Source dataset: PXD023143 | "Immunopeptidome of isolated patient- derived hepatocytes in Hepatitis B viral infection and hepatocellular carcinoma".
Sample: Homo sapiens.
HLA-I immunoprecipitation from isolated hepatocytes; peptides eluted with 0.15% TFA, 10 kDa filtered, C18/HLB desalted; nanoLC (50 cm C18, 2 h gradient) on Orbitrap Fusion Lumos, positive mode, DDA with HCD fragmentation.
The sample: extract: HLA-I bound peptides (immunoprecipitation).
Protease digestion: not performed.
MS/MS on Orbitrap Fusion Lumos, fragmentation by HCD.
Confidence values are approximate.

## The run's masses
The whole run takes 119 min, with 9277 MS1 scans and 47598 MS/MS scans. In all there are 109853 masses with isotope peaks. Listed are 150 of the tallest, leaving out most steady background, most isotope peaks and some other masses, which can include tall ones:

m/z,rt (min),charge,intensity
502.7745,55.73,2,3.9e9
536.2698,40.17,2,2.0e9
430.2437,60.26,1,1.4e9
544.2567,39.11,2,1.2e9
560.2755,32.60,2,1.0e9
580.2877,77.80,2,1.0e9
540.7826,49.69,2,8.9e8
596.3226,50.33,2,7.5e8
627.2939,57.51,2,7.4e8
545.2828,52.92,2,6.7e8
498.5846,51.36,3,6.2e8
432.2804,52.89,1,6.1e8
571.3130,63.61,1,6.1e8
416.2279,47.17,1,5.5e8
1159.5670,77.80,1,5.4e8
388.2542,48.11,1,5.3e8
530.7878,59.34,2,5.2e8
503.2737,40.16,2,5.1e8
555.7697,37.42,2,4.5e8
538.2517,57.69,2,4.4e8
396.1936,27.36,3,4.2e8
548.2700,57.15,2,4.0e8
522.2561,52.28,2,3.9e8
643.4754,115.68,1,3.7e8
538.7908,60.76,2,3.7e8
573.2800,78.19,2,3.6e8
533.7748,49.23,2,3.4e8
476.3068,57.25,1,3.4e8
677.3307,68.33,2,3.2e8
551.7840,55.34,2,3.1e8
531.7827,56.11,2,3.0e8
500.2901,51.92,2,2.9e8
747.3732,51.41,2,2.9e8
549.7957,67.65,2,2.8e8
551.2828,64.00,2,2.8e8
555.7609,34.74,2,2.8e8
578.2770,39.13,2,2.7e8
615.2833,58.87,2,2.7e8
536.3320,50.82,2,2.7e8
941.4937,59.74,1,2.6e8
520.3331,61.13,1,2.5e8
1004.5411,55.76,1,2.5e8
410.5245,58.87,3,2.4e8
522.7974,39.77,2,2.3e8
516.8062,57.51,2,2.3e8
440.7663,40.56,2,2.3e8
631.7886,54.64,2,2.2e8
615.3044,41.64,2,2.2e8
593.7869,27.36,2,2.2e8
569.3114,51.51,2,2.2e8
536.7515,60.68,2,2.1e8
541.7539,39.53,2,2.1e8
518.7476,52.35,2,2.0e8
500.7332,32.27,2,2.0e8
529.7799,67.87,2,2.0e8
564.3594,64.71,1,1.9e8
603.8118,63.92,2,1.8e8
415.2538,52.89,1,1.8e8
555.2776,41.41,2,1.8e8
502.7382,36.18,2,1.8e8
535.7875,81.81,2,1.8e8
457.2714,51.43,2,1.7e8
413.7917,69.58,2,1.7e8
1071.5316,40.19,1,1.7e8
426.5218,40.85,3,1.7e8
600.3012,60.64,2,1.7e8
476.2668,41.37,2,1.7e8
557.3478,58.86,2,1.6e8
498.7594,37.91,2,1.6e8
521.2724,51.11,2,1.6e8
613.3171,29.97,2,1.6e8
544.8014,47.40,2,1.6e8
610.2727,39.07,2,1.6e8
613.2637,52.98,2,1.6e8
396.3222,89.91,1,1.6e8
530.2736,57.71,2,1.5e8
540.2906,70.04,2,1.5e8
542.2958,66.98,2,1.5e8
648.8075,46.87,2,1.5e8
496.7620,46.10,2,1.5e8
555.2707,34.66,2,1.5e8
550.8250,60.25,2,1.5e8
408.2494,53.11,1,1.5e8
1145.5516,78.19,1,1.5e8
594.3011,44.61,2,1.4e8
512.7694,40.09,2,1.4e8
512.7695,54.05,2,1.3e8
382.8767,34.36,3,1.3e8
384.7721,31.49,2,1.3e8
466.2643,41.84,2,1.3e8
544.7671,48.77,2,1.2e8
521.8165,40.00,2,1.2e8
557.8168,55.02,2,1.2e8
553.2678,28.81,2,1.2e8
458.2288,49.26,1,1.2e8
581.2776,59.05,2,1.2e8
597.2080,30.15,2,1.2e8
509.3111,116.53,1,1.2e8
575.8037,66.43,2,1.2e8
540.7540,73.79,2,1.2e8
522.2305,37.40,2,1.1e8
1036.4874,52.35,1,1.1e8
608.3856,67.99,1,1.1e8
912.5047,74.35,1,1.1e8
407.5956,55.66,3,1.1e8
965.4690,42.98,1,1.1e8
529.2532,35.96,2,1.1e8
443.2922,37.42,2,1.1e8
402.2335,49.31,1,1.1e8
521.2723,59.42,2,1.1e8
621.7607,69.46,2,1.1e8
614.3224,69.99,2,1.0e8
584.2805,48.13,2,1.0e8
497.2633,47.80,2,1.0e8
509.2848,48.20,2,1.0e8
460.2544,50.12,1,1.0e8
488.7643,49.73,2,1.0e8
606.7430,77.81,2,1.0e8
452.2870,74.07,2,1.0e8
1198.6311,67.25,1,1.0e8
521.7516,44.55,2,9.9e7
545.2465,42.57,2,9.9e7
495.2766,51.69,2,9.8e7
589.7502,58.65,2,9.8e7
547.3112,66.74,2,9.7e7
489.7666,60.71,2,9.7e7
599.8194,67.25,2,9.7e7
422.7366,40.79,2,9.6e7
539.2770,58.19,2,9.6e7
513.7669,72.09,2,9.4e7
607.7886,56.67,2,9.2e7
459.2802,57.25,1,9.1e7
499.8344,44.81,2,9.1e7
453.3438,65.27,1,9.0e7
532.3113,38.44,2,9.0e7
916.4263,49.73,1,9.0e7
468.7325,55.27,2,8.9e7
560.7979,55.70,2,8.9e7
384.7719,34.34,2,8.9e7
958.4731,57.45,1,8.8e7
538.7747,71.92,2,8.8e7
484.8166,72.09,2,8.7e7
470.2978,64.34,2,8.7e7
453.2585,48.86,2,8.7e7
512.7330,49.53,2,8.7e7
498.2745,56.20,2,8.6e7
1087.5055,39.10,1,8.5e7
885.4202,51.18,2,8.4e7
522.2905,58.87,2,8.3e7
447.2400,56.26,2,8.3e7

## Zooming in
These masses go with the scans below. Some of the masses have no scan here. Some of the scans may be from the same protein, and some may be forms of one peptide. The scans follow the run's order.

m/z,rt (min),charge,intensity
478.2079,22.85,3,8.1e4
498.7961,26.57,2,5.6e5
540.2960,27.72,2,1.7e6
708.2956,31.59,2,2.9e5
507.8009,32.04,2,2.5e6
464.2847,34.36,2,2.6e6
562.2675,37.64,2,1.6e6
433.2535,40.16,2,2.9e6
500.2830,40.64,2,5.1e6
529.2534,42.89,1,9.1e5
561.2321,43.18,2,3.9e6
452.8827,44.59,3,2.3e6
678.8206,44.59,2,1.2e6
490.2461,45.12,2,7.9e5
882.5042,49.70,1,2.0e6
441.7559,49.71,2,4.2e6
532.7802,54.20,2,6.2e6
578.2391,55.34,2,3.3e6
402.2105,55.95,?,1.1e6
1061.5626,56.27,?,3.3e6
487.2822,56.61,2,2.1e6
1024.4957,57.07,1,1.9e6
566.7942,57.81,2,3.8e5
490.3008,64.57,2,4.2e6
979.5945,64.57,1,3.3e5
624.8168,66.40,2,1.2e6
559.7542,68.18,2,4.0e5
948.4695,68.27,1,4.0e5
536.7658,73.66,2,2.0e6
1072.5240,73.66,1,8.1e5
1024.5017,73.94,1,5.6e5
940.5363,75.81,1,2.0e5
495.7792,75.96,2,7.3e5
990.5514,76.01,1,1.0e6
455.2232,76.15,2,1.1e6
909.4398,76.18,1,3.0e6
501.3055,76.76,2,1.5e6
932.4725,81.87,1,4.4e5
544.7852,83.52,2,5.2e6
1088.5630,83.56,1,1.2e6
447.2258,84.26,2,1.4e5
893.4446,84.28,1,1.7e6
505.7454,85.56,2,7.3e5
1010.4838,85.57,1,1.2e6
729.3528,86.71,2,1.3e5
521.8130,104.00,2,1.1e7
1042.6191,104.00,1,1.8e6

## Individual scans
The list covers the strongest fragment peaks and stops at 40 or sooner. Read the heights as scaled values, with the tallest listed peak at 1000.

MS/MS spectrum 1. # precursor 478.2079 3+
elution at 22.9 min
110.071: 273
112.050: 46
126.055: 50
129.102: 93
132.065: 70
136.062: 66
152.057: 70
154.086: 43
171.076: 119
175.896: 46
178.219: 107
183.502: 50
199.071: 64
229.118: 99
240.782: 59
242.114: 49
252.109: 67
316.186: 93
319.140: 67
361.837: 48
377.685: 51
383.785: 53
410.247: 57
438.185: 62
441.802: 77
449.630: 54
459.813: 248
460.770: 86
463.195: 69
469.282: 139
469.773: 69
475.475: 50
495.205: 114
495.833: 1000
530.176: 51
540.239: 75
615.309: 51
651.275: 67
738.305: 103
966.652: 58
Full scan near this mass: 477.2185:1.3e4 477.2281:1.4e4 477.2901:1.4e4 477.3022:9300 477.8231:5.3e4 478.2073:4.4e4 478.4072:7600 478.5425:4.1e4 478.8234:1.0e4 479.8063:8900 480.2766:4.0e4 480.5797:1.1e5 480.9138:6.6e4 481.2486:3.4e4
Fragment annotation: {"319.140": "y2", "463.195": "y4", "651.275": "y6", "738.305": "y7", "438.185": "y8^2", "495.205": "y9^2", "199.071": "b2-NH3", "540.239": "b5-H2O", "110.071": "H immonium"}
Suggested sequence: QSDINHSTSGSHY (confident, 99%)

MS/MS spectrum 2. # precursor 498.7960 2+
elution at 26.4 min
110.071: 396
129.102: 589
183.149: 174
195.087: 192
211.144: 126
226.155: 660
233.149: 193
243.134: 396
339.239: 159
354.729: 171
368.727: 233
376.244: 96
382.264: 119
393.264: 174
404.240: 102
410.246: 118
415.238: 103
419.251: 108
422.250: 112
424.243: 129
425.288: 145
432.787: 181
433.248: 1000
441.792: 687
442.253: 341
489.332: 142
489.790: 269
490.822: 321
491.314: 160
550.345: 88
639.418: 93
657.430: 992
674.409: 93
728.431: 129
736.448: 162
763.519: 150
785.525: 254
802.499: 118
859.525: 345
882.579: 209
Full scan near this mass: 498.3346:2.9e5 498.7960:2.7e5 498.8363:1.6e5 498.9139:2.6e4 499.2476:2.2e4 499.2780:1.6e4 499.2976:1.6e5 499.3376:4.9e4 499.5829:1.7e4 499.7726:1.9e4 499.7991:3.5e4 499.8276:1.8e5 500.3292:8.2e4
Fragment annotation: {"674.409": "y6", "802.499": "y7", "859.525": "y8", "195.087": "b2", "422.250": "b4", "550.345": "b5", "736.448": "b7", "368.727": "b7^2", "433.248": "b8^2", "243.134": "y2-H2O", "404.240": "b4-H2O", "424.243": "b8-H2O^2", "489.790": "precursor-H2O^2", "110.071": "H immonium"}
Suggested sequence: HGKVKSVEL (confident, 99%)
Looks chimeric with: LPKPKAKTL, charge 2, m/z 498.33; its peaks: b2 211.144, y2 233.149, b3 339.239, y6 657.430, b7 763.519, y7 785.525, y8 882.579

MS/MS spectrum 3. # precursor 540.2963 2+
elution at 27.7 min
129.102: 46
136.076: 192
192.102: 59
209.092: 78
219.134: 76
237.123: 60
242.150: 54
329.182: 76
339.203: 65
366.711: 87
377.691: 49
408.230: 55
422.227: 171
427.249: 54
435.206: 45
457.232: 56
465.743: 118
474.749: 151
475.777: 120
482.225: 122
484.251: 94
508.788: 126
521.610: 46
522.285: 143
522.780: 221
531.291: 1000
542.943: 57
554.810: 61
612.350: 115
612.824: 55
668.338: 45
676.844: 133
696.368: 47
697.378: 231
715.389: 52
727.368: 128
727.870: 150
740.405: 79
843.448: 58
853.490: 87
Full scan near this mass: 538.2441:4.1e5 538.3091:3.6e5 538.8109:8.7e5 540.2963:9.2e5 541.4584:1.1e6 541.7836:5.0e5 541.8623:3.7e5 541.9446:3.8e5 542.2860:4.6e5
Fragment annotation: {"219.134": "y2", "484.251": "y4", "612.350": "y5", "740.405": "y6", "853.490": "y7", "427.249": "y7^2", "475.777": "y8^2", "474.749": "b8^2", "329.182": "y3-H2O", "209.092": "b2-H2O", "715.389": "b6-H2O", "843.448": "b7-H2O", "422.227": "b7-H2O^2", "465.743": "b8-H2O^2", "531.291": "precursor-H2O^2", "242.150": "int. LQ", "339.203": "int. PLQ"}
Suggested sequence: EPLQKHQSL (confident, 99%)

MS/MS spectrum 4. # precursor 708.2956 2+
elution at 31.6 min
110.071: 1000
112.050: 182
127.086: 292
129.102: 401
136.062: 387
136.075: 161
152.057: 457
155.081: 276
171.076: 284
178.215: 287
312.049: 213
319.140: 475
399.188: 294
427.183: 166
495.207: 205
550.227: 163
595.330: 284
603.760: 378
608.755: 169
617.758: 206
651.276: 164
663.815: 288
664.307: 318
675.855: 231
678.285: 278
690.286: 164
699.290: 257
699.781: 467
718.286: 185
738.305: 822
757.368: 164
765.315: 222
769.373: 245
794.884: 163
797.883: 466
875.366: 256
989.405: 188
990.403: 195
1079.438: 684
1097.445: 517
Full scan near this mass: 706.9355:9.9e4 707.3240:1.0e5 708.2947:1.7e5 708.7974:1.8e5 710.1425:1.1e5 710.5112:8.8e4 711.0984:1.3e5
Against scan 1, the neutral mass is about 17.03 Da lighter. Shared peaks include scan 1's y2, y6, y7 and y9^2.
Fragment annotation: {"319.140": "y2", "550.227": "y5", "651.276": "y6", "738.305": "y7", "875.366": "y8", "989.405": "y9", "495.207": "y9^2", "427.183": "b4", "678.285": "b6", "765.315": "b7", "1097.445": "b11", "617.758": "b12^2", "1079.438": "b11-H2O", "608.755": "b12-H2O^2", "171.076": "a2", "399.188": "a4", "699.290": "precursor-H2O^2", "699.781": "precursor-NH3^2", "110.071": "H immonium", "136.075": "Y immonium", "990.403": "y9 iso1"}
Suggested sequence: [Gln->pyro-Glu]-QSDINHSTSGSHY (confident, 99%)

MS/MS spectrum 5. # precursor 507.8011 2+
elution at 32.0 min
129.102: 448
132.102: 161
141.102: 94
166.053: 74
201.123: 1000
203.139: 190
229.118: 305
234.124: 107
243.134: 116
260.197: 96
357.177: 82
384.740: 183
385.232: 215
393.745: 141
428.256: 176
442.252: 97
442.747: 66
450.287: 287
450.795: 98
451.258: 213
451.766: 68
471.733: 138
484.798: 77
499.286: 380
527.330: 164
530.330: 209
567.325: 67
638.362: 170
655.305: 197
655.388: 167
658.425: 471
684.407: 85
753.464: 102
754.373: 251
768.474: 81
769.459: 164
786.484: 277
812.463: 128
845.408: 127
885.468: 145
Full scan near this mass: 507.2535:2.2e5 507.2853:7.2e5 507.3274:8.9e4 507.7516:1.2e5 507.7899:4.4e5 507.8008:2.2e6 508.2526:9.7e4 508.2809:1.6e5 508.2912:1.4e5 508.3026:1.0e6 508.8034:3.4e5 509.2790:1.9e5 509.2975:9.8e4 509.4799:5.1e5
Fragment annotation: {"132.102": "y1", "203.139": "y2", "530.330": "y5", "658.425": "y6", "786.484": "y7", "393.745": "y7^2", "450.287": "y8^2", "229.118": "b2", "357.177": "b3", "684.407": "b6", "812.463": "b7", "442.252": "b8^2", "769.459": "y7-NH3", "385.232": "y7-NH3^2", "201.123": "a2", "499.286": "precursor-NH3^2"}
Suggested sequence: DLQKKAQAL (confident, 99%)

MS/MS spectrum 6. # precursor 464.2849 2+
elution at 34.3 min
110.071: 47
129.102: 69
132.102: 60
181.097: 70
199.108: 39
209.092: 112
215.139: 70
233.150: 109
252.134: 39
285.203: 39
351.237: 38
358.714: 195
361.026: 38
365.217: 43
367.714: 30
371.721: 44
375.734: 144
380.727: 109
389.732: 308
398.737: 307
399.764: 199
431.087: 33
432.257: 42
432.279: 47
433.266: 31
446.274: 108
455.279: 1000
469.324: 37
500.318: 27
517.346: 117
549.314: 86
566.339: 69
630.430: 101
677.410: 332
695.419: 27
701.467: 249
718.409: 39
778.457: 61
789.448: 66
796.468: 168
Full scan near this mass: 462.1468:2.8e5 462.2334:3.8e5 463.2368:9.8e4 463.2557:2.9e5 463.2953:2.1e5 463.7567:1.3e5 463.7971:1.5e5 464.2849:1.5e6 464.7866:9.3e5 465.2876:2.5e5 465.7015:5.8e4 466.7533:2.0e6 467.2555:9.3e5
Fragment annotation: {"132.102": "y1", "233.150": "y2", "517.346": "y4", "630.430": "y5", "701.467": "y6", "351.237": "y6^2", "399.764": "y7^2", "695.419": "b6", "796.468": "b7", "398.737": "b7^2", "215.139": "y2-H2O", "500.318": "y4-NH3", "209.092": "b2-H2O", "549.314": "b5-H2O", "677.410": "b6-H2O", "778.457": "b7-H2O", "389.732": "b7-H2O^2", "199.108": "a2", "455.279": "precursor-H2O^2", "285.203": "int. RK", "469.324": "int. ALRK"}
Suggested sequence: EPALRKTL (confident, 99%)

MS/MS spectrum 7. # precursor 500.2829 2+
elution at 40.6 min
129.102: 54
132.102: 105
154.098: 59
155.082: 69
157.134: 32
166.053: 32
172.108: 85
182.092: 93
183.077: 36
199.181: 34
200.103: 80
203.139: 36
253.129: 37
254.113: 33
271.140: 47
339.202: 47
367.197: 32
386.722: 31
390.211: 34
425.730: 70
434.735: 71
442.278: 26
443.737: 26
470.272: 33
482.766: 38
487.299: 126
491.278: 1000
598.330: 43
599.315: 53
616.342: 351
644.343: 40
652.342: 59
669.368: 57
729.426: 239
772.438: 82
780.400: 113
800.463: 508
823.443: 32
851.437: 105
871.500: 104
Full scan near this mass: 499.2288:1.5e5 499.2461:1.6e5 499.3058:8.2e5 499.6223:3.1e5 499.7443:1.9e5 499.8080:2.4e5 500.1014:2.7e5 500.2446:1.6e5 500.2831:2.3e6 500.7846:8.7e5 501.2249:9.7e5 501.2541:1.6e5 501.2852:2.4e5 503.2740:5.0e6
Fragment annotation: {"132.102": "y1", "203.139": "y2", "487.299": "y4", "616.342": "y5", "729.426": "y6", "800.463": "y7", "871.500": "y8", "200.103": "b2", "271.140": "b3", "669.368": "b6", "434.735": "b8^2", "470.272": "y4-NH3", "598.330": "y5-H2O", "599.315": "y5-NH3", "182.092": "b2-H2O", "183.077": "b2-NH3", "253.129": "b3-H2O", "254.113": "b3-NH3", "367.197": "b4-NH3", "652.342": "b6-NH3", "780.400": "b7-NH3", "390.211": "b7-H2O^2", "851.437": "b8-NH3", "425.730": "b8-H2O^2", "172.108": "a2", "491.278": "precursor-H2O^2"}
Suggested sequence: QAALERQAL (confident, 99%)

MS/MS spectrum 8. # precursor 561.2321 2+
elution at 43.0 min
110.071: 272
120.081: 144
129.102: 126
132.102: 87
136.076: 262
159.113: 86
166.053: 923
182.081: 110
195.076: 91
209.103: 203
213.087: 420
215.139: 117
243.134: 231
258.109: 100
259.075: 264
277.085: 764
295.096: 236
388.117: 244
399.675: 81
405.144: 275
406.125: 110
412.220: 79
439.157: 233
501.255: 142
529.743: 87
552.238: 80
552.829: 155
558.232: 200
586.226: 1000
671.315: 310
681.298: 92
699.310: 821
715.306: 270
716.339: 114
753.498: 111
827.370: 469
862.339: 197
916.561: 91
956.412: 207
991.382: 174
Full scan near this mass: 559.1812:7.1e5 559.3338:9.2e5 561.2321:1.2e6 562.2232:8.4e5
Fragment annotation: {"166.053": "y1", "295.096": "y2", "209.103": "b2", "439.157": "b4", "586.226": "b5", "699.310": "b6", "827.370": "b7", "956.412": "b8", "277.085": "y2-H2O", "405.144": "y3-H2O", "406.125": "y3-NH3", "681.298": "b6-H2O", "558.232": "a5", "671.315": "a6", "258.109": "int. QE", "110.071": "H immonium", "120.081": "F immonium"}
Suggested sequence: HADDFIQEM[Oxidation] (confident, 99%)

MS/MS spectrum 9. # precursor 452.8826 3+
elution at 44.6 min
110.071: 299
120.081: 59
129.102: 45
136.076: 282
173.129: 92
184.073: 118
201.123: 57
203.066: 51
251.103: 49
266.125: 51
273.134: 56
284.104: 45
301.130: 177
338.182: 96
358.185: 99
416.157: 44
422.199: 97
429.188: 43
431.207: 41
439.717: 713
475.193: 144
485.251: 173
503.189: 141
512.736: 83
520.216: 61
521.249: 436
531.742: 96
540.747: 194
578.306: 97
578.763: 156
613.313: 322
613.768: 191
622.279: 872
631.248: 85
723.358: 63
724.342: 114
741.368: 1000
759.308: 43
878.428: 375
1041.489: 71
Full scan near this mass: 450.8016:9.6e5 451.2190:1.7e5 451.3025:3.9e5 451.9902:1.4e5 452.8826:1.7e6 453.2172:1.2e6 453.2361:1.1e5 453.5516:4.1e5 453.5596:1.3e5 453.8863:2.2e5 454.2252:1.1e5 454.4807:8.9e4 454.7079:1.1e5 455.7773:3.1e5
Fragment annotation: {"338.182": "y2", "485.251": "y3", "613.313": "y4", "741.368": "y5", "878.428": "y6", "439.717": "y6^2", "1041.489": "y7", "521.249": "y7^2", "578.763": "y8^2", "622.279": "y9^2", "201.123": "b2", "724.342": "y5-NH3", "431.207": "y6-NH3^2", "512.736": "y7-NH3^2", "613.768": "y9-NH3^2", "173.129": "a2", "203.066": "int. SD", "266.125": "int. HQ", "273.134": "int. YH-CO", "301.130": "int. YH", "416.157": "int. DYH", "429.188": "int. YHQ", "503.189": "int. SDYH", "110.071": "H immonium", "120.081": "F immonium", "136.076": "Y immonium"}
Suggested sequence: ISDYHQQFRY (confident, 99%)

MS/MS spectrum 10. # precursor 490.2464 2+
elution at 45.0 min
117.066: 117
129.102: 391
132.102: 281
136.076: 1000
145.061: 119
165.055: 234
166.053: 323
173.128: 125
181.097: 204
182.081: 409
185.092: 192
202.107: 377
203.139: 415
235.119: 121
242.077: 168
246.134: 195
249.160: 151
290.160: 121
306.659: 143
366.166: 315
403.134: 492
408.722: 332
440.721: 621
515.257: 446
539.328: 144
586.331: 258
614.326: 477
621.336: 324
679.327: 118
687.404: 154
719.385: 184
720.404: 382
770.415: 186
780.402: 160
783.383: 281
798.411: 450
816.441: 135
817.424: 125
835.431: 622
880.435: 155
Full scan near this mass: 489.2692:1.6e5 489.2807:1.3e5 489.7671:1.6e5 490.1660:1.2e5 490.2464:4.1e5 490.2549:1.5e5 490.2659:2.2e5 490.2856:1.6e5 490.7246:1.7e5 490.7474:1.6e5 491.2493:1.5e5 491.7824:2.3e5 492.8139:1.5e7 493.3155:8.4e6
Fragment annotation: {"182.081": "y1", "366.166": "y3", "621.336": "y5", "720.404": "y6", "835.431": "y7", "145.061": "b2", "515.257": "b5", "614.326": "b6", "798.411": "b8", "817.424": "y7-H2O", "242.077": "b3-H2O", "780.402": "b8-H2O", "117.066": "a2", "586.331": "a6", "770.415": "a8", "185.092": "int. PS", "136.076": "Y immonium"}
Suggested sequence: GSDVRVPSY (confident, 99%)

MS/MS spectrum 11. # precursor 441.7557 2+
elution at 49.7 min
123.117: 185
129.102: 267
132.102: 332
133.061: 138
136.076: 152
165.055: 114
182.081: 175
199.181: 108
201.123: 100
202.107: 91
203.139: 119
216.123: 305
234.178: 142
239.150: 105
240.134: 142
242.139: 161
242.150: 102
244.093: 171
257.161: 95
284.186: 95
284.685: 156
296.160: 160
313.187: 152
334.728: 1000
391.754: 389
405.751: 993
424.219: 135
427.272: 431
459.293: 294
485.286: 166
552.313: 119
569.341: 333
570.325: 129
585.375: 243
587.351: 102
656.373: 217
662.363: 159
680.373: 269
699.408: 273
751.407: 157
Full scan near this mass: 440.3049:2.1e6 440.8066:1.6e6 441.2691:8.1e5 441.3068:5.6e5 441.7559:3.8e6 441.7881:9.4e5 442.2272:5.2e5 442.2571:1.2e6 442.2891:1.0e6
Fragment annotation: {"132.102": "y1", "203.139": "y2", "459.293": "y4", "587.351": "y5", "296.160": "b3", "424.219": "b4", "552.313": "b5", "680.373": "b6", "751.407": "b7", "313.187": "y3-H2O", "570.325": "y5-NH3", "662.363": "b6-H2O"}
Suggested sequence: [Gln->pyro-Glu]-QALQKQAL (confident, 99%)

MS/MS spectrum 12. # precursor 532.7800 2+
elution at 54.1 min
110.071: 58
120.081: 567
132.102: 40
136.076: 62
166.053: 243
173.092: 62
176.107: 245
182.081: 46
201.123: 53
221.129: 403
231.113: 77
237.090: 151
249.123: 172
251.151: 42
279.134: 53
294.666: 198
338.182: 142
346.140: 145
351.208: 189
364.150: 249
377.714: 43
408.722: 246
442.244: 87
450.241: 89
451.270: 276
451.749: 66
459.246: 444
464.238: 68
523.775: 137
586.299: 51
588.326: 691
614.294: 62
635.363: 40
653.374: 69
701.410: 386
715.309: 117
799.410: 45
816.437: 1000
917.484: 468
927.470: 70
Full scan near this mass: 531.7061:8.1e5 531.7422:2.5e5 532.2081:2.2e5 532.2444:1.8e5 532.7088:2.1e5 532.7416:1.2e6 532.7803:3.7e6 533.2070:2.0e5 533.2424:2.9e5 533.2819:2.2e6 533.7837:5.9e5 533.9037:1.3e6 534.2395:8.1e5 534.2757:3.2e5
Fragment annotation: {"182.081": "y1", "338.182": "y2", "451.270": "y3", "588.326": "y4", "294.666": "y4^2", "701.410": "y5", "351.208": "y5^2", "816.437": "y6", "408.722": "y6^2", "917.484": "y7", "459.246": "y7^2", "249.123": "b2", "364.150": "b3", "614.294": "b5", "442.244": "b7^2", "799.410": "y6-NH3", "450.241": "y7-H2O^2", "231.113": "b2-H2O", "346.140": "b3-H2O", "221.129": "a2", "586.299": "a5", "523.775": "precursor-H2O^2", "251.151": "int. LH", "110.071": "H immonium", "120.081": "F immonium", "136.076": "Y immonium"}
Suggested sequence: FTDLHLRY (confident, 99%)

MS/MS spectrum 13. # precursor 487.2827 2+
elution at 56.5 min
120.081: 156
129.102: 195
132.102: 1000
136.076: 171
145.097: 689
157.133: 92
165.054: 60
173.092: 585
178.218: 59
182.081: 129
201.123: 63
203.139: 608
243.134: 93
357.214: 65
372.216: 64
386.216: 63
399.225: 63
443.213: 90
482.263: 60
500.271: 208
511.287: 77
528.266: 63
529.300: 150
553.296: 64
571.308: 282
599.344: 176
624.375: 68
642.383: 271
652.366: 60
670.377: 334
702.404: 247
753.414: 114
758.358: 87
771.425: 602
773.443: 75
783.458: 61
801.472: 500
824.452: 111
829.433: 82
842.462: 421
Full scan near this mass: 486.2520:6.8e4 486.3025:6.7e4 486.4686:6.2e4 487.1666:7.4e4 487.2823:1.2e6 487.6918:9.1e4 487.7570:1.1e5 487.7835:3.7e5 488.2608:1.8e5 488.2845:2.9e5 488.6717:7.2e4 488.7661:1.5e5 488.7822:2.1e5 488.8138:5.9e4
Fragment annotation: {"132.102": "y1", "203.139": "y2", "702.404": "y6", "801.472": "y7", "173.092": "b2", "529.300": "b5", "642.383": "b6", "771.425": "b7", "386.216": "b7^2", "842.462": "b8", "783.458": "y7-H2O", "511.287": "b5-H2O", "624.375": "b6-H2O", "753.414": "b7-H2O", "824.452": "b8-H2O", "145.097": "a2", "243.134": "int. EL", "357.214": "int. VKE", "443.213": "int. ELEA", "500.271": "int. KELE"}
Suggested sequence: TAVKELEAL (confident, 99%)

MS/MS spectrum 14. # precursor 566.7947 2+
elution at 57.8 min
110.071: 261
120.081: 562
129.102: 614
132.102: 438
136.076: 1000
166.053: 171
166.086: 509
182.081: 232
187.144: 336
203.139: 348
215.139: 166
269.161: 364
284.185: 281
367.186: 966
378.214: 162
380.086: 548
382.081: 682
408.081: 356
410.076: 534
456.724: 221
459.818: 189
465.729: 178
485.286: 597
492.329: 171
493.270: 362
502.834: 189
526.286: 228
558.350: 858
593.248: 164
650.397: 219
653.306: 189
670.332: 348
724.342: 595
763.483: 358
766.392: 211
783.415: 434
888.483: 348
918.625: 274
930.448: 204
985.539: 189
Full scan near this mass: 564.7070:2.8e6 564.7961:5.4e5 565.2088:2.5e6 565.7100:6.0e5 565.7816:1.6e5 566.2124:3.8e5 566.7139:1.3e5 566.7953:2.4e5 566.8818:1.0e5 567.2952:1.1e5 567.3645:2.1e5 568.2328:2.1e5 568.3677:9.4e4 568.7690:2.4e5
Fragment annotation: {"132.102": "y1", "203.139": "y2", "670.332": "b5", "783.415": "b6", "930.448": "b7", "465.729": "b7^2", "653.306": "b5-NH3", "766.392": "b6-NH3", "456.724": "b7-H2O^2", "110.071": "H immonium", "136.076": "Y immonium"}
Suggested sequence: QIHQYIM[Oxidation]AL (confident, 99%)

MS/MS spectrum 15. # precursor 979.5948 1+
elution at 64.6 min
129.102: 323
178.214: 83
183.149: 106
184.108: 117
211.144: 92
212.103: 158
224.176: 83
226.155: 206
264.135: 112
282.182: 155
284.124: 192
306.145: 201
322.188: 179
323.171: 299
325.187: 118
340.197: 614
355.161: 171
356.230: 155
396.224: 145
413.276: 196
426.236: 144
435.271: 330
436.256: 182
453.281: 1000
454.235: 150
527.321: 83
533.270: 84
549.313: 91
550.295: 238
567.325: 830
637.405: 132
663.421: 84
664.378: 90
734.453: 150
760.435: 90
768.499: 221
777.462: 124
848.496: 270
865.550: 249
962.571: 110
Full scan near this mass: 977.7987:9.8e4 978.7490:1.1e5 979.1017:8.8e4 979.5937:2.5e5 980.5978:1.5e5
Fragment annotation: {"413.276": "y4", "527.321": "y5", "768.499": "y7", "865.550": "y8", "212.103": "b2", "340.197": "b3", "453.281": "b4", "567.325": "b5", "664.378": "b6", "777.462": "b7", "848.496": "b8", "435.271": "b4-H2O", "436.256": "b4-NH3", "549.313": "b5-H2O", "550.295": "b5-NH3", "760.435": "b7-NH3", "184.108": "a2", "962.571": "precursor-NH3", "183.149": "int. PL-CO", "211.144": "int. PL", "226.155": "int. PK", "282.182": "int. PLA", "325.187": "int. INP", "356.230": "int. KIN", "396.224": "int. NPLA", "663.421": "int. PKINPL"}
Suggested sequence: NPKINPLAL (confident, 99%)

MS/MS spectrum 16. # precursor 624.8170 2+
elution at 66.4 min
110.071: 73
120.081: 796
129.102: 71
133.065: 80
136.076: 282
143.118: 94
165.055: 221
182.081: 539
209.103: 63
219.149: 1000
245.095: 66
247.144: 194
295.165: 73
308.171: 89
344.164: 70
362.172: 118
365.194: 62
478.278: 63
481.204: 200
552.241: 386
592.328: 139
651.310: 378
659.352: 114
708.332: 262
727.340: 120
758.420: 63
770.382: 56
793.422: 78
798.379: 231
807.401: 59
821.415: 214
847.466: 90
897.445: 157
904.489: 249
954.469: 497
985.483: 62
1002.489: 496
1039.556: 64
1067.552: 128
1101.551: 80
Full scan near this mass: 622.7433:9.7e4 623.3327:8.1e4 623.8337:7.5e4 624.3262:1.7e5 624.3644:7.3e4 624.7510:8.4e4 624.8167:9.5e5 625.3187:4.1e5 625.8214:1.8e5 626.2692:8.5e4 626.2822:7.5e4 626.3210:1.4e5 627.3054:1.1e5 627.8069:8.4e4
Fragment annotation: {"182.081": "y1", "295.165": "y2", "659.352": "y6", "758.420": "y7", "1002.489": "y9", "1101.551": "y10", "247.144": "b2", "362.172": "b3", "727.340": "b6", "798.379": "b7", "897.445": "b8", "954.469": "b9", "1067.552": "b10", "344.164": "b3-H2O", "219.149": "a2", "770.382": "a7", "1039.556": "a10", "209.103": "int. HA", "308.171": "int. VHA", "365.194": "int. HAVG", "481.204": "int. DEVH", "110.071": "H immonium", "120.081": "F immonium", "136.076": "Y immonium"}
Suggested sequence: FVDEVHAVGLY (confident, 99%)

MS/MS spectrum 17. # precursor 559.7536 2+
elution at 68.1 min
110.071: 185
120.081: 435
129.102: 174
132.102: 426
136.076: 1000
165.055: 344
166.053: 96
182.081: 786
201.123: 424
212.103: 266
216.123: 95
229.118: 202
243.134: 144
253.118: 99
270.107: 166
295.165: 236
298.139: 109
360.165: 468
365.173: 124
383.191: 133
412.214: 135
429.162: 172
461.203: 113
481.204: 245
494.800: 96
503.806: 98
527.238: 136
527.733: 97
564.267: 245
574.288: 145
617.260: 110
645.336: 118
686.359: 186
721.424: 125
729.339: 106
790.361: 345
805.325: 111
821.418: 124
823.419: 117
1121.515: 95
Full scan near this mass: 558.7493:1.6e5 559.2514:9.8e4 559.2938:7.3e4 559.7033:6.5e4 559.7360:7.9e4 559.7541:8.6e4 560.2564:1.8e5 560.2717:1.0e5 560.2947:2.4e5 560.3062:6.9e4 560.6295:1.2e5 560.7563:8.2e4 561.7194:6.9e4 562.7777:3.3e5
Fragment annotation: {"182.081": "y1", "295.165": "y2", "564.267": "y5", "229.118": "b2", "201.123": "a2", "270.107": "int. PGD", "383.191": "int. PGDL", "481.204": "int. PNPGD", "136.076": "Y immonium"}
Suggested sequence: DLDPNPGDLY (fairly confident, 90%)

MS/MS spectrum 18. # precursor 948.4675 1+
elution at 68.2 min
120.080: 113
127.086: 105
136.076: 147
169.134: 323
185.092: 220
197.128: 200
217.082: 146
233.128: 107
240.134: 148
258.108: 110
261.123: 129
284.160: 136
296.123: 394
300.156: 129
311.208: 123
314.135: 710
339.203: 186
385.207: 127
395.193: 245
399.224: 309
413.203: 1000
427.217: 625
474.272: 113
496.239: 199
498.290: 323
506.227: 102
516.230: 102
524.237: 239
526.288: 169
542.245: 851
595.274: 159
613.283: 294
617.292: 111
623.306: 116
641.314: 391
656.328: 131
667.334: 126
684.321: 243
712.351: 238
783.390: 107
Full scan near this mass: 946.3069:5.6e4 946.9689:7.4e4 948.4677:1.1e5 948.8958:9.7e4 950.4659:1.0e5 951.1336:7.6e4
Fragment annotation: {"197.128": "b2", "284.160": "b3", "413.203": "b4", "526.288": "b5", "641.314": "b6", "712.351": "b7", "783.390": "b8", "395.193": "b4-H2O", "623.306": "b6-H2O", "169.134": "a2", "385.207": "a4", "498.290": "a5", "258.108": "int. DAA", "296.123": "int. PSE-H2O", "300.156": "int. IDA", "314.135": "int. PSE", "427.217": "int. PSEI", "542.245": "int. PSEID", "613.283": "int. PSEIDA", "120.080": "F immonium"}
Suggested sequence: VPSEIDAAF (confident, 99%)

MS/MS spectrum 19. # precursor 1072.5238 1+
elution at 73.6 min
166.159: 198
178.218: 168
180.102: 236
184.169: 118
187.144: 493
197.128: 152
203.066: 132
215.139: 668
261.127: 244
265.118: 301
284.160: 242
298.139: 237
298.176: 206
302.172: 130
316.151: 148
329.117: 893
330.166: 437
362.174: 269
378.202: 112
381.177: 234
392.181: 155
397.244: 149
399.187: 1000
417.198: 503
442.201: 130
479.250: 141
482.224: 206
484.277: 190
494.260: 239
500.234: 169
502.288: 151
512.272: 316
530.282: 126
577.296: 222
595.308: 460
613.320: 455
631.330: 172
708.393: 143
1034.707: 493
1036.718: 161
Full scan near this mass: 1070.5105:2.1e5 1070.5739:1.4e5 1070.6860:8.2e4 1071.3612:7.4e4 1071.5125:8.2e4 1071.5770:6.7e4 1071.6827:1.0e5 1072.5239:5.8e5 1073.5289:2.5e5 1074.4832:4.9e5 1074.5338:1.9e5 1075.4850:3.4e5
Fragment annotation: {"329.117": "y2", "442.201": "y3", "215.139": "b2", "330.166": "b3", "417.198": "b4", "530.282": "b5", "631.330": "b6", "265.118": "y2-CH4SO", "378.202": "y3-CH4SO", "479.250": "y4-CH4SO", "399.187": "b4-H2O", "512.272": "b5-H2O", "613.320": "b6-H2O", "187.144": "a2", "302.172": "a3", "502.288": "a5", "203.066": "int. DS", "261.127": "int. LM[Oxidation]", "298.139": "int. LDS-H2O", "316.151": "int. LDS", "362.174": "int. TLM[Oxidation]"}
Suggested sequence: TLDSITLM[Oxidation]Y (confident, 99%)

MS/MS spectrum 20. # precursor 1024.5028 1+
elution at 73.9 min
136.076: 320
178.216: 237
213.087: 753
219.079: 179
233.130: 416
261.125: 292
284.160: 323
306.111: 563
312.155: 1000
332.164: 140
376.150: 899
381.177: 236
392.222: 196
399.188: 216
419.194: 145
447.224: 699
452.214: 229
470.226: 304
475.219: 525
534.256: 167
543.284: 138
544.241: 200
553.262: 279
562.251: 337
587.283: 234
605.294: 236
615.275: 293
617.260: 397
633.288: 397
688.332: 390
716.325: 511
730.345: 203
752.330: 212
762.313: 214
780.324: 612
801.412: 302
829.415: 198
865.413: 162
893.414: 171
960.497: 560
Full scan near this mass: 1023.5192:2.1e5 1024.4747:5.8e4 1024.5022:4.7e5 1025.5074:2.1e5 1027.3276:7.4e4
Fragment annotation: {"392.222": "y3", "261.125": "b2", "376.150": "b3", "475.219": "b4", "562.251": "b5", "633.288": "b6", "780.324": "b7", "893.414": "b8", "544.241": "b5-H2O", "615.275": "b6-H2O", "716.325": "b7-CH4SO", "762.313": "b7-H2O", "829.415": "b8-CH4SO", "233.130": "a2", "447.224": "a4", "534.256": "a5", "605.294": "a6", "752.330": "a7", "865.413": "a8", "306.111": "int. SAM[Oxidation]", "312.155": "int. PDV", "332.164": "int. AM[Oxidation]I", "399.188": "int. PDVS", "419.194": "int. SAM[Oxidation]I", "470.226": "int. PDVSA", "617.260": "int. PDVSAM[Oxidation]", "136.076": "Y immonium"}
Suggested sequence: YPDVSAM[Oxidation]IL (confident, 99%)

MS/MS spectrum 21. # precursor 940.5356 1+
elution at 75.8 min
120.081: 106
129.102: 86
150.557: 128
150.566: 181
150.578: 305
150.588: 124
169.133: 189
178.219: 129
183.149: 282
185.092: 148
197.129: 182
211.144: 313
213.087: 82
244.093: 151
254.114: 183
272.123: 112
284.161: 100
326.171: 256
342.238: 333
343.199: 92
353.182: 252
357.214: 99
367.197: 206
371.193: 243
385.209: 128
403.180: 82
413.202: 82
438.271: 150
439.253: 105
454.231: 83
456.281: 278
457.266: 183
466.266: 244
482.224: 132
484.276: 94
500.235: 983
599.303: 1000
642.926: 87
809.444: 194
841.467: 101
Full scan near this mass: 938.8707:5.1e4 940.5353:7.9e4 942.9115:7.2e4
Fragment annotation: {"342.238": "y3", "457.266": "y4", "841.467": "y8", "197.129": "b2", "284.161": "b3", "371.193": "b4", "484.276": "b5", "599.303": "b6", "809.444": "b8", "439.253": "y4-H2O", "353.182": "b4-H2O", "466.266": "b5-H2O", "169.133": "a2", "343.199": "a4", "456.281": "a5", "254.114": "int. PSS-H2O", "272.123": "int. PSS", "326.171": "int. IDP", "385.209": "int. PSSI", "403.180": "int. SSID", "413.202": "int. SIDP", "500.235": "int. PSSID"}
Suggested sequence: VPSSIDPIL (confident, 99%)

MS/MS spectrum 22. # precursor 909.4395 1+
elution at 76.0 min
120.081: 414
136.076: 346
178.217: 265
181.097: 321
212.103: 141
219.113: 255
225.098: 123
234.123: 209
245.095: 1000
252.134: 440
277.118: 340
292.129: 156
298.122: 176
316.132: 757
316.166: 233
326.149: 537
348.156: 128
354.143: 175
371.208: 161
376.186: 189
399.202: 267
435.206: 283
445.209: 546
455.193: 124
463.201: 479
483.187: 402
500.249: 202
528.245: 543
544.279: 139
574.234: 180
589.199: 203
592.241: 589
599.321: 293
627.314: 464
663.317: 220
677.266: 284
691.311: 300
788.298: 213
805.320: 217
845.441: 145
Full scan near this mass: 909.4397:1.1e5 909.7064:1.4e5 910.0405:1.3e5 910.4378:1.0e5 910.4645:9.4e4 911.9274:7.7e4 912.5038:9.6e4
Fragment annotation: {"245.095": "b2", "316.132": "b3", "463.201": "b4", "592.241": "b5", "691.311": "b6", "181.097": "b2-CH4SO", "252.134": "b3-CH4SO", "399.202": "b4-CH4SO", "528.245": "b5-CH4SO", "574.234": "b5-H2O", "627.314": "b6-CH4SO", "435.206": "a4", "663.317": "a6", "845.441": "precursor-CH4SO", "316.166": "int. PAF", "348.156": "int. AFE", "376.186": "int. FEV", "445.209": "int. PAFE", "544.279": "int. PAFEV", "120.081": "F immonium"}
Suggested sequence: M[Oxidation]PAFEVSL (confident, 99%)

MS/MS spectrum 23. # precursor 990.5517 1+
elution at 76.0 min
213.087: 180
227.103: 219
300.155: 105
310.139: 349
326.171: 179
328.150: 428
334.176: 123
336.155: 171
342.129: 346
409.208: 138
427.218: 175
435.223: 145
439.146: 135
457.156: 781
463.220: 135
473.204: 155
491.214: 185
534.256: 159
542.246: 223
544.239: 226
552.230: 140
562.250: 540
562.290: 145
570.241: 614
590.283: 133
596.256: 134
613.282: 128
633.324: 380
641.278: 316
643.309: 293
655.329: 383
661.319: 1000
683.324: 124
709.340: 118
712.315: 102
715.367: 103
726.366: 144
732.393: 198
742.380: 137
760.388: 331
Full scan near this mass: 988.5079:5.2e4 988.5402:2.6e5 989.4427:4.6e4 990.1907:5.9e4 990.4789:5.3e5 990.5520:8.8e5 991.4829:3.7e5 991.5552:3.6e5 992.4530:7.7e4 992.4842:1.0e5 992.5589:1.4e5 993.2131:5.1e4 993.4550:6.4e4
Fragment annotation: {"326.171": "b3", "427.218": "b4", "590.283": "b5", "661.319": "b6", "760.388": "b7", "409.208": "b4-H2O", "643.309": "b6-H2O", "742.380": "b7-H2O", "562.290": "a5", "633.324": "a6", "732.393": "a7", "310.139": "int. PET-H2O", "328.150": "int. PET", "334.176": "int. YAV", "336.155": "int. TYA", "435.223": "int. TYAV", "491.214": "int. PETY", "562.250": "int. PETYA"}
Suggested sequence: VPETYAVVL (confident, 99%)

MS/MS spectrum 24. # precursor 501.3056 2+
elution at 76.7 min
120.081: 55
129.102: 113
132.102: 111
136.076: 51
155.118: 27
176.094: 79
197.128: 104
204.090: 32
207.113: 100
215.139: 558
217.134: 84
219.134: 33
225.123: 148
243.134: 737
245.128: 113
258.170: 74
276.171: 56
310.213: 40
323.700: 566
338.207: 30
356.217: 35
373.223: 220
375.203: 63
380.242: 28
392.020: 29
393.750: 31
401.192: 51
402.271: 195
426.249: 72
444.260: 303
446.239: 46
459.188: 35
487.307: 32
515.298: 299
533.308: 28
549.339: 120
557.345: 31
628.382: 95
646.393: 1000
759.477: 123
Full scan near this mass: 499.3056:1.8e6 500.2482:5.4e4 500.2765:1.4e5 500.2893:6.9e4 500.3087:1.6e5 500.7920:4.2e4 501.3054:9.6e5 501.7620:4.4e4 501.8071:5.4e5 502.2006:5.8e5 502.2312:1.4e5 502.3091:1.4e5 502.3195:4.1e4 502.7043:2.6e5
Fragment annotation: {"132.102": "y1", "402.271": "y4", "549.339": "y5", "646.393": "y6", "323.700": "y6^2", "759.477": "y7", "380.242": "y7^2", "243.134": "b2", "356.217": "b3", "225.123": "b2-H2O", "338.207": "b3-H2O", "215.139": "a2", "217.134": "int. PF-CO", "245.128": "int. PF", "276.171": "int. FK", "373.223": "int. PFK", "444.260": "int. PFKA", "515.298": "int. PFKAA", "120.081": "F immonium"}
Suggested sequence: ELIPFKAAL (confident, 99%)

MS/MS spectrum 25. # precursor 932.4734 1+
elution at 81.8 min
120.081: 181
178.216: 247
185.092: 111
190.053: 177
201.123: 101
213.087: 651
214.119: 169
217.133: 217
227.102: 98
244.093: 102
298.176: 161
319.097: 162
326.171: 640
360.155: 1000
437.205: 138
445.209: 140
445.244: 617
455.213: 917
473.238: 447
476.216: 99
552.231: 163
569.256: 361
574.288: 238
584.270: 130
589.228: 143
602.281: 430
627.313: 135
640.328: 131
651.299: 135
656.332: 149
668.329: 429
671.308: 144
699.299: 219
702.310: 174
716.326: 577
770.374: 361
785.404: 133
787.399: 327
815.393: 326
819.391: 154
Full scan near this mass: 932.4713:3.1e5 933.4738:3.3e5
Fragment annotation: {"785.404": "y7", "360.155": "b3", "473.238": "b4", "602.281": "b5", "716.326": "b6", "815.393": "b7", "584.270": "b5-H2O", "699.299": "b6-NH3", "217.133": "a2", "445.244": "a4", "574.288": "a5", "787.399": "a7", "326.171": "int. PDL", "455.213": "int. PDLE", "569.256": "int. PDLEN", "668.329": "int. PDLENV", "120.081": "F immonium"}
Suggested sequence: FPDLENVV (confident, 99%)

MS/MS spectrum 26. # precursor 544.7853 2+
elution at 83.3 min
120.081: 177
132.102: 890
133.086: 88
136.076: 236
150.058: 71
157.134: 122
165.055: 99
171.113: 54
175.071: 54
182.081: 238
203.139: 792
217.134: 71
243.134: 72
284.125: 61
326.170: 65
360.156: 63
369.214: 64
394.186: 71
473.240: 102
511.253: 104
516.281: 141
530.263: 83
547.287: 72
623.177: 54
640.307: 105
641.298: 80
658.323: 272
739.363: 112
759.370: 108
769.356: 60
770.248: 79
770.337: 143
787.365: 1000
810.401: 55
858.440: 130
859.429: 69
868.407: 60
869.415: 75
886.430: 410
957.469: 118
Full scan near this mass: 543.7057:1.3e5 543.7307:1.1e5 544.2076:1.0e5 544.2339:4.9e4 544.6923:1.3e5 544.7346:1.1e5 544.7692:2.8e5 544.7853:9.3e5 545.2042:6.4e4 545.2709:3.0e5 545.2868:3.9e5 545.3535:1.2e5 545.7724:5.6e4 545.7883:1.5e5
Fragment annotation: {"132.102": "y1", "203.139": "y2", "360.156": "b3", "473.240": "b4", "530.263": "b5", "658.323": "b6", "787.365": "b7", "886.430": "b8", "957.469": "b9", "640.307": "b6-H2O", "641.298": "b6-NH3", "769.356": "b7-H2O", "770.337": "b7-NH3", "217.134": "a2", "759.370": "a7", "858.440": "a8", "171.113": "int. LG", "326.170": "int. PDL", "511.253": "int. PDLGQ", "120.081": "F immonium"}
Suggested sequence: FPDLGQEVAL (confident, 98%)

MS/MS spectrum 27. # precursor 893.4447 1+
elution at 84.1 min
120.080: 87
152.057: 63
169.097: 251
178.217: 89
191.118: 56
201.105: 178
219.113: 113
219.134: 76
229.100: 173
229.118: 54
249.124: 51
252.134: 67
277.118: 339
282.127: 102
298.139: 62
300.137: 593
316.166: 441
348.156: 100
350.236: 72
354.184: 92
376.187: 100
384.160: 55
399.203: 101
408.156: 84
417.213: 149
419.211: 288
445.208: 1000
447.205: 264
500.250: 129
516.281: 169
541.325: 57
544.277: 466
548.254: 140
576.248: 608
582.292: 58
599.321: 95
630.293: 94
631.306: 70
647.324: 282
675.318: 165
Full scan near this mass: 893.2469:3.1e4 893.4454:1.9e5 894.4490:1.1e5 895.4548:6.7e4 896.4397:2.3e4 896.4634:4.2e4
Relative to scan 22, this peptide measures about 15.99 Da lighter. Moved by the same mass: that scan's b2 to 229.100, b3 to 300.137, b4 to 447.205, b5 to 576.248, b6 to 675.318.
Fragment annotation: {"219.134": "y2", "229.100": "b2", "300.137": "b3", "447.205": "b4", "576.248": "b5", "675.318": "b6", "201.105": "a2", "419.211": "a4", "548.254": "a5", "647.324": "a6", "316.166": "int. PAF", "348.156": "int. AFE", "376.187": "int. FEV", "445.208": "int. PAFE", "544.277": "int. PAFEV", "631.306": "int. PAFEVS", "120.080": "F immonium"}
Suggested sequence: MPAFEVSL (confident, 99%)

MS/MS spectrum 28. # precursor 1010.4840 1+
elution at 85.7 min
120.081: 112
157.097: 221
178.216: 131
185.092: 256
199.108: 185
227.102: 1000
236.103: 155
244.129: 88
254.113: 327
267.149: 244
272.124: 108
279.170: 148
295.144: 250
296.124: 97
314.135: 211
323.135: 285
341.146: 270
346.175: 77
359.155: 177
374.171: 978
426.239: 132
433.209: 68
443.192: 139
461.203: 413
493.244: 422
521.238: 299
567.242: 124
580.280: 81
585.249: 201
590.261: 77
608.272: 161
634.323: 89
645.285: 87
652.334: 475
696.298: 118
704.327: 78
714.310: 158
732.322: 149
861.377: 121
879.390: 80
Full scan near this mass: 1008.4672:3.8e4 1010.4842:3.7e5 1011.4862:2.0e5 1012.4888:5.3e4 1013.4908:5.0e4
Fragment annotation: {"279.170": "y2", "426.239": "y3", "652.334": "y5", "185.092": "b2", "272.124": "b3", "359.155": "b4", "585.249": "b6", "732.322": "b7", "879.390": "b8", "634.323": "y5-H2O", "341.146": "b4-H2O", "567.242": "b6-H2O", "714.310": "b7-H2O", "861.377": "b8-H2O", "157.097": "a2", "244.129": "a3", "704.327": "a7", "296.124": "int. SPE-H2O", "314.135": "int. SPE", "374.171": "int. PEF", "461.203": "int. SPEF", "521.238": "int. PEFF", "645.285": "int. PSSPEF", "120.081": "F immonium"}
Suggested sequence: SPSSPEFFL (confident, 99%)

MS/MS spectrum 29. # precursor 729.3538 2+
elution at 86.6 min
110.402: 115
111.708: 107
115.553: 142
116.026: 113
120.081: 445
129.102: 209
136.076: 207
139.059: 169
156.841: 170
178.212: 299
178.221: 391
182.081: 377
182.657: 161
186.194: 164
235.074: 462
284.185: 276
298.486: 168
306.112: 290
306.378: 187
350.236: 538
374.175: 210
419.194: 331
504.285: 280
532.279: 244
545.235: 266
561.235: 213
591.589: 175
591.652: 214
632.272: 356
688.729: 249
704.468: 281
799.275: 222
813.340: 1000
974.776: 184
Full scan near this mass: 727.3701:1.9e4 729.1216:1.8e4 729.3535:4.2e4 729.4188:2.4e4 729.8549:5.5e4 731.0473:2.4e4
Fragment annotation: {"182.081": "y1", "813.340": "y7", "235.074": "b2", "306.112": "b3", "419.194": "b4", "532.279": "b5", "504.285": "a5", "545.235": "int. PGNFE", "120.081": "F immonium", "136.076": "Y immonium"}
Suggested sequence: M[Oxidation]SALLLPGNFESY (confident, 99%)

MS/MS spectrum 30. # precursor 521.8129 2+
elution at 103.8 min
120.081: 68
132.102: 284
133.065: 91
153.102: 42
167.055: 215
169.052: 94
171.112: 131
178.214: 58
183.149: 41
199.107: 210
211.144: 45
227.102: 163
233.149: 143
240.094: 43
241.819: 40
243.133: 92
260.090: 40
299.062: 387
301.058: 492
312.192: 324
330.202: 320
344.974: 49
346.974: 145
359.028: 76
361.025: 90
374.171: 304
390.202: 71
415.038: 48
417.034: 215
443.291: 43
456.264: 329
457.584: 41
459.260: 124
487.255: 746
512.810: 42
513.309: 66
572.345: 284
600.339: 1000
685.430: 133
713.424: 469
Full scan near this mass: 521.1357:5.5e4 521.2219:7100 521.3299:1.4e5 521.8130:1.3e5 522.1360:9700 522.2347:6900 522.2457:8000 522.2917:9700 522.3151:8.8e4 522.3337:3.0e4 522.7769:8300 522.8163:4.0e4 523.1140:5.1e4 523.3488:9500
Fragment annotation: {"132.102": "y1", "233.149": "y2", "330.202": "y3", "443.291": "y4", "211.144": "b2", "487.255": "b4", "600.339": "b5", "713.424": "b6", "685.430": "y6-H2O", "183.149": "a2", "312.192": "a3", "459.260": "a4", "572.345": "a5", "512.810": "precursor-H2O^2", "171.112": "int. PT-CO", "199.107": "int. PT", "227.102": "int. PE", "374.171": "int. PEF", "390.202": "int. EFI", "120.081": "F immonium"}
Suggested sequence: IPEFIIPTL (confident, 99%)

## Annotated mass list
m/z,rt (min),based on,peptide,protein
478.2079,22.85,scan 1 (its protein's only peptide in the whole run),QSDINHSTSGSHY,TNRC6A (rests on one peptide)
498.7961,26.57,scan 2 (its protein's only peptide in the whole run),HGKVKSVEL,MARF1 (rests on one peptide)
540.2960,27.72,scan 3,EPLQKHQSL,PTPN22
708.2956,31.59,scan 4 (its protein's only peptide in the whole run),[Gln->pyro-Glu]-QSDINHSTSGSHY,TNRC6A (rests on one peptide)
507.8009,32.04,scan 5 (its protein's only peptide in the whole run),DLQKKAQAL,NEFH (rests on one peptide)
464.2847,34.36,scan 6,EPALRKTL,AKR1A1
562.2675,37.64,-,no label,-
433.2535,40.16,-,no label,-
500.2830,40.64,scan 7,QAALERQAL,G0S2
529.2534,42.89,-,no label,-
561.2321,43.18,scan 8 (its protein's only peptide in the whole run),HADDFIQEM[Oxidation],TAP2 (rests on one peptide)
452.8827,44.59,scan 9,ISDYHQQFRY,APOB
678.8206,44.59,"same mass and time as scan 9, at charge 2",ISDYHQQFRY,APOB
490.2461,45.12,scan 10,GSDVRVPSY,APOB
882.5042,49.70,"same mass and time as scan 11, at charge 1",[Gln->pyro-Glu]-QALQKQAL,G0S2
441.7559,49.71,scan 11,[Gln->pyro-Glu]-QALQKQAL,G0S2
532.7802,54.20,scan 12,FTDLHLRY,APOB
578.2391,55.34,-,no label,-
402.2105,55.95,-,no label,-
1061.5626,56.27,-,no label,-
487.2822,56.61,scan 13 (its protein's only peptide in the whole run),TAVKELEAL,ACAD10 (rests on one peptide)
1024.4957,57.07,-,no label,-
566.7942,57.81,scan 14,QIHQYIM[Oxidation]AL,APOB
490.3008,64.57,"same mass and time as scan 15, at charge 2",NPKINPLAL,APOB
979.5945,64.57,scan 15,NPKINPLAL,APOB
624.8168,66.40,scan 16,FVDEVHAVGLY,ALAS1 (or a close relative)
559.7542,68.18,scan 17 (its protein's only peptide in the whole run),DLDPNPGDLY,SHROOM2 (rests on one peptide)
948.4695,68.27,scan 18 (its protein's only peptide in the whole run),VPSEIDAAF,MMP11 (rests on one peptide)
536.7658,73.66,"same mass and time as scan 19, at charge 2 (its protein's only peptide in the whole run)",TLDSITLM[Oxidation]Y,MTMR9 (rests on one peptide)
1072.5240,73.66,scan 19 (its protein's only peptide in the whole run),TLDSITLM[Oxidation]Y,MTMR9 (rests on one peptide)
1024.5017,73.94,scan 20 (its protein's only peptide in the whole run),YPDVSAM[Oxidation]IL,ABHD16A (rests on one peptide)
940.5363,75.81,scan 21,VPSSIDPIL,PTPN22
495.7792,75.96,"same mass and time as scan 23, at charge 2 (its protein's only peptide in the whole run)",VPETYAVVL,SCRN3 (rests on one peptide)
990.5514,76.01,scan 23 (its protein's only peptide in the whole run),VPETYAVVL,SCRN3 (rests on one peptide)
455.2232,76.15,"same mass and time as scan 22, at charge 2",M[Oxidation]PAFEVSL,APOB
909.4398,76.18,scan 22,M[Oxidation]PAFEVSL,APOB
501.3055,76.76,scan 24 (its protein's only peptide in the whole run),ELIPFKAAL,DNAAF9 (rests on one peptide)
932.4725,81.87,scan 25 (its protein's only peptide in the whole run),FPDLENVV,DNASE2 (rests on one peptide)
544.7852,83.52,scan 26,FPDLGQEVAL,APOB
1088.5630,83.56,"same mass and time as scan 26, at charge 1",FPDLGQEVAL,APOB
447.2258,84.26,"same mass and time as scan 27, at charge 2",MPAFEVSL,APOB
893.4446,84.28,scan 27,MPAFEVSL,APOB
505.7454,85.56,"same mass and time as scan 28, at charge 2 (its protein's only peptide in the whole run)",SPSSPEFFL,MAFB (rests on one peptide)
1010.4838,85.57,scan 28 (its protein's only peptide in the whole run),SPSSPEFFL,MAFB (rests on one peptide)
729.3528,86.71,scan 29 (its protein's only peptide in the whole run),M[Oxidation]SALLLPGNFESY,SDHC (rests on one peptide)
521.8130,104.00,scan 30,IPEFIIPTL,APOB
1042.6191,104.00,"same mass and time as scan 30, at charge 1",IPEFIIPTL,APOB

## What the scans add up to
- Scans 3 and 21: 2 peptides of Tyrosine-protein phosphatase non-receptor type 22 (PTPN22, Q9Y2R2). These scans cover residues 198-206 and 407-415 of its 807 residues.
- Scans 7 and 11: 2 peptides of G0/G1 switch protein 2 (G0S2, P27469). These scans cover residues 67-80 of its 103 residues.
- Scans 9, 10, 12, 14, 15, 22, 26, 27 and 30: 8 peptides of Apolipoprotein B-100 (APOB, P04114). These scans cover residues 2597-2604, 2718-2726, 2816-2824, 3287-3295, 3613-3622, 3983-3990, 4376-4384 and 4488-4497 of its 4563 residues.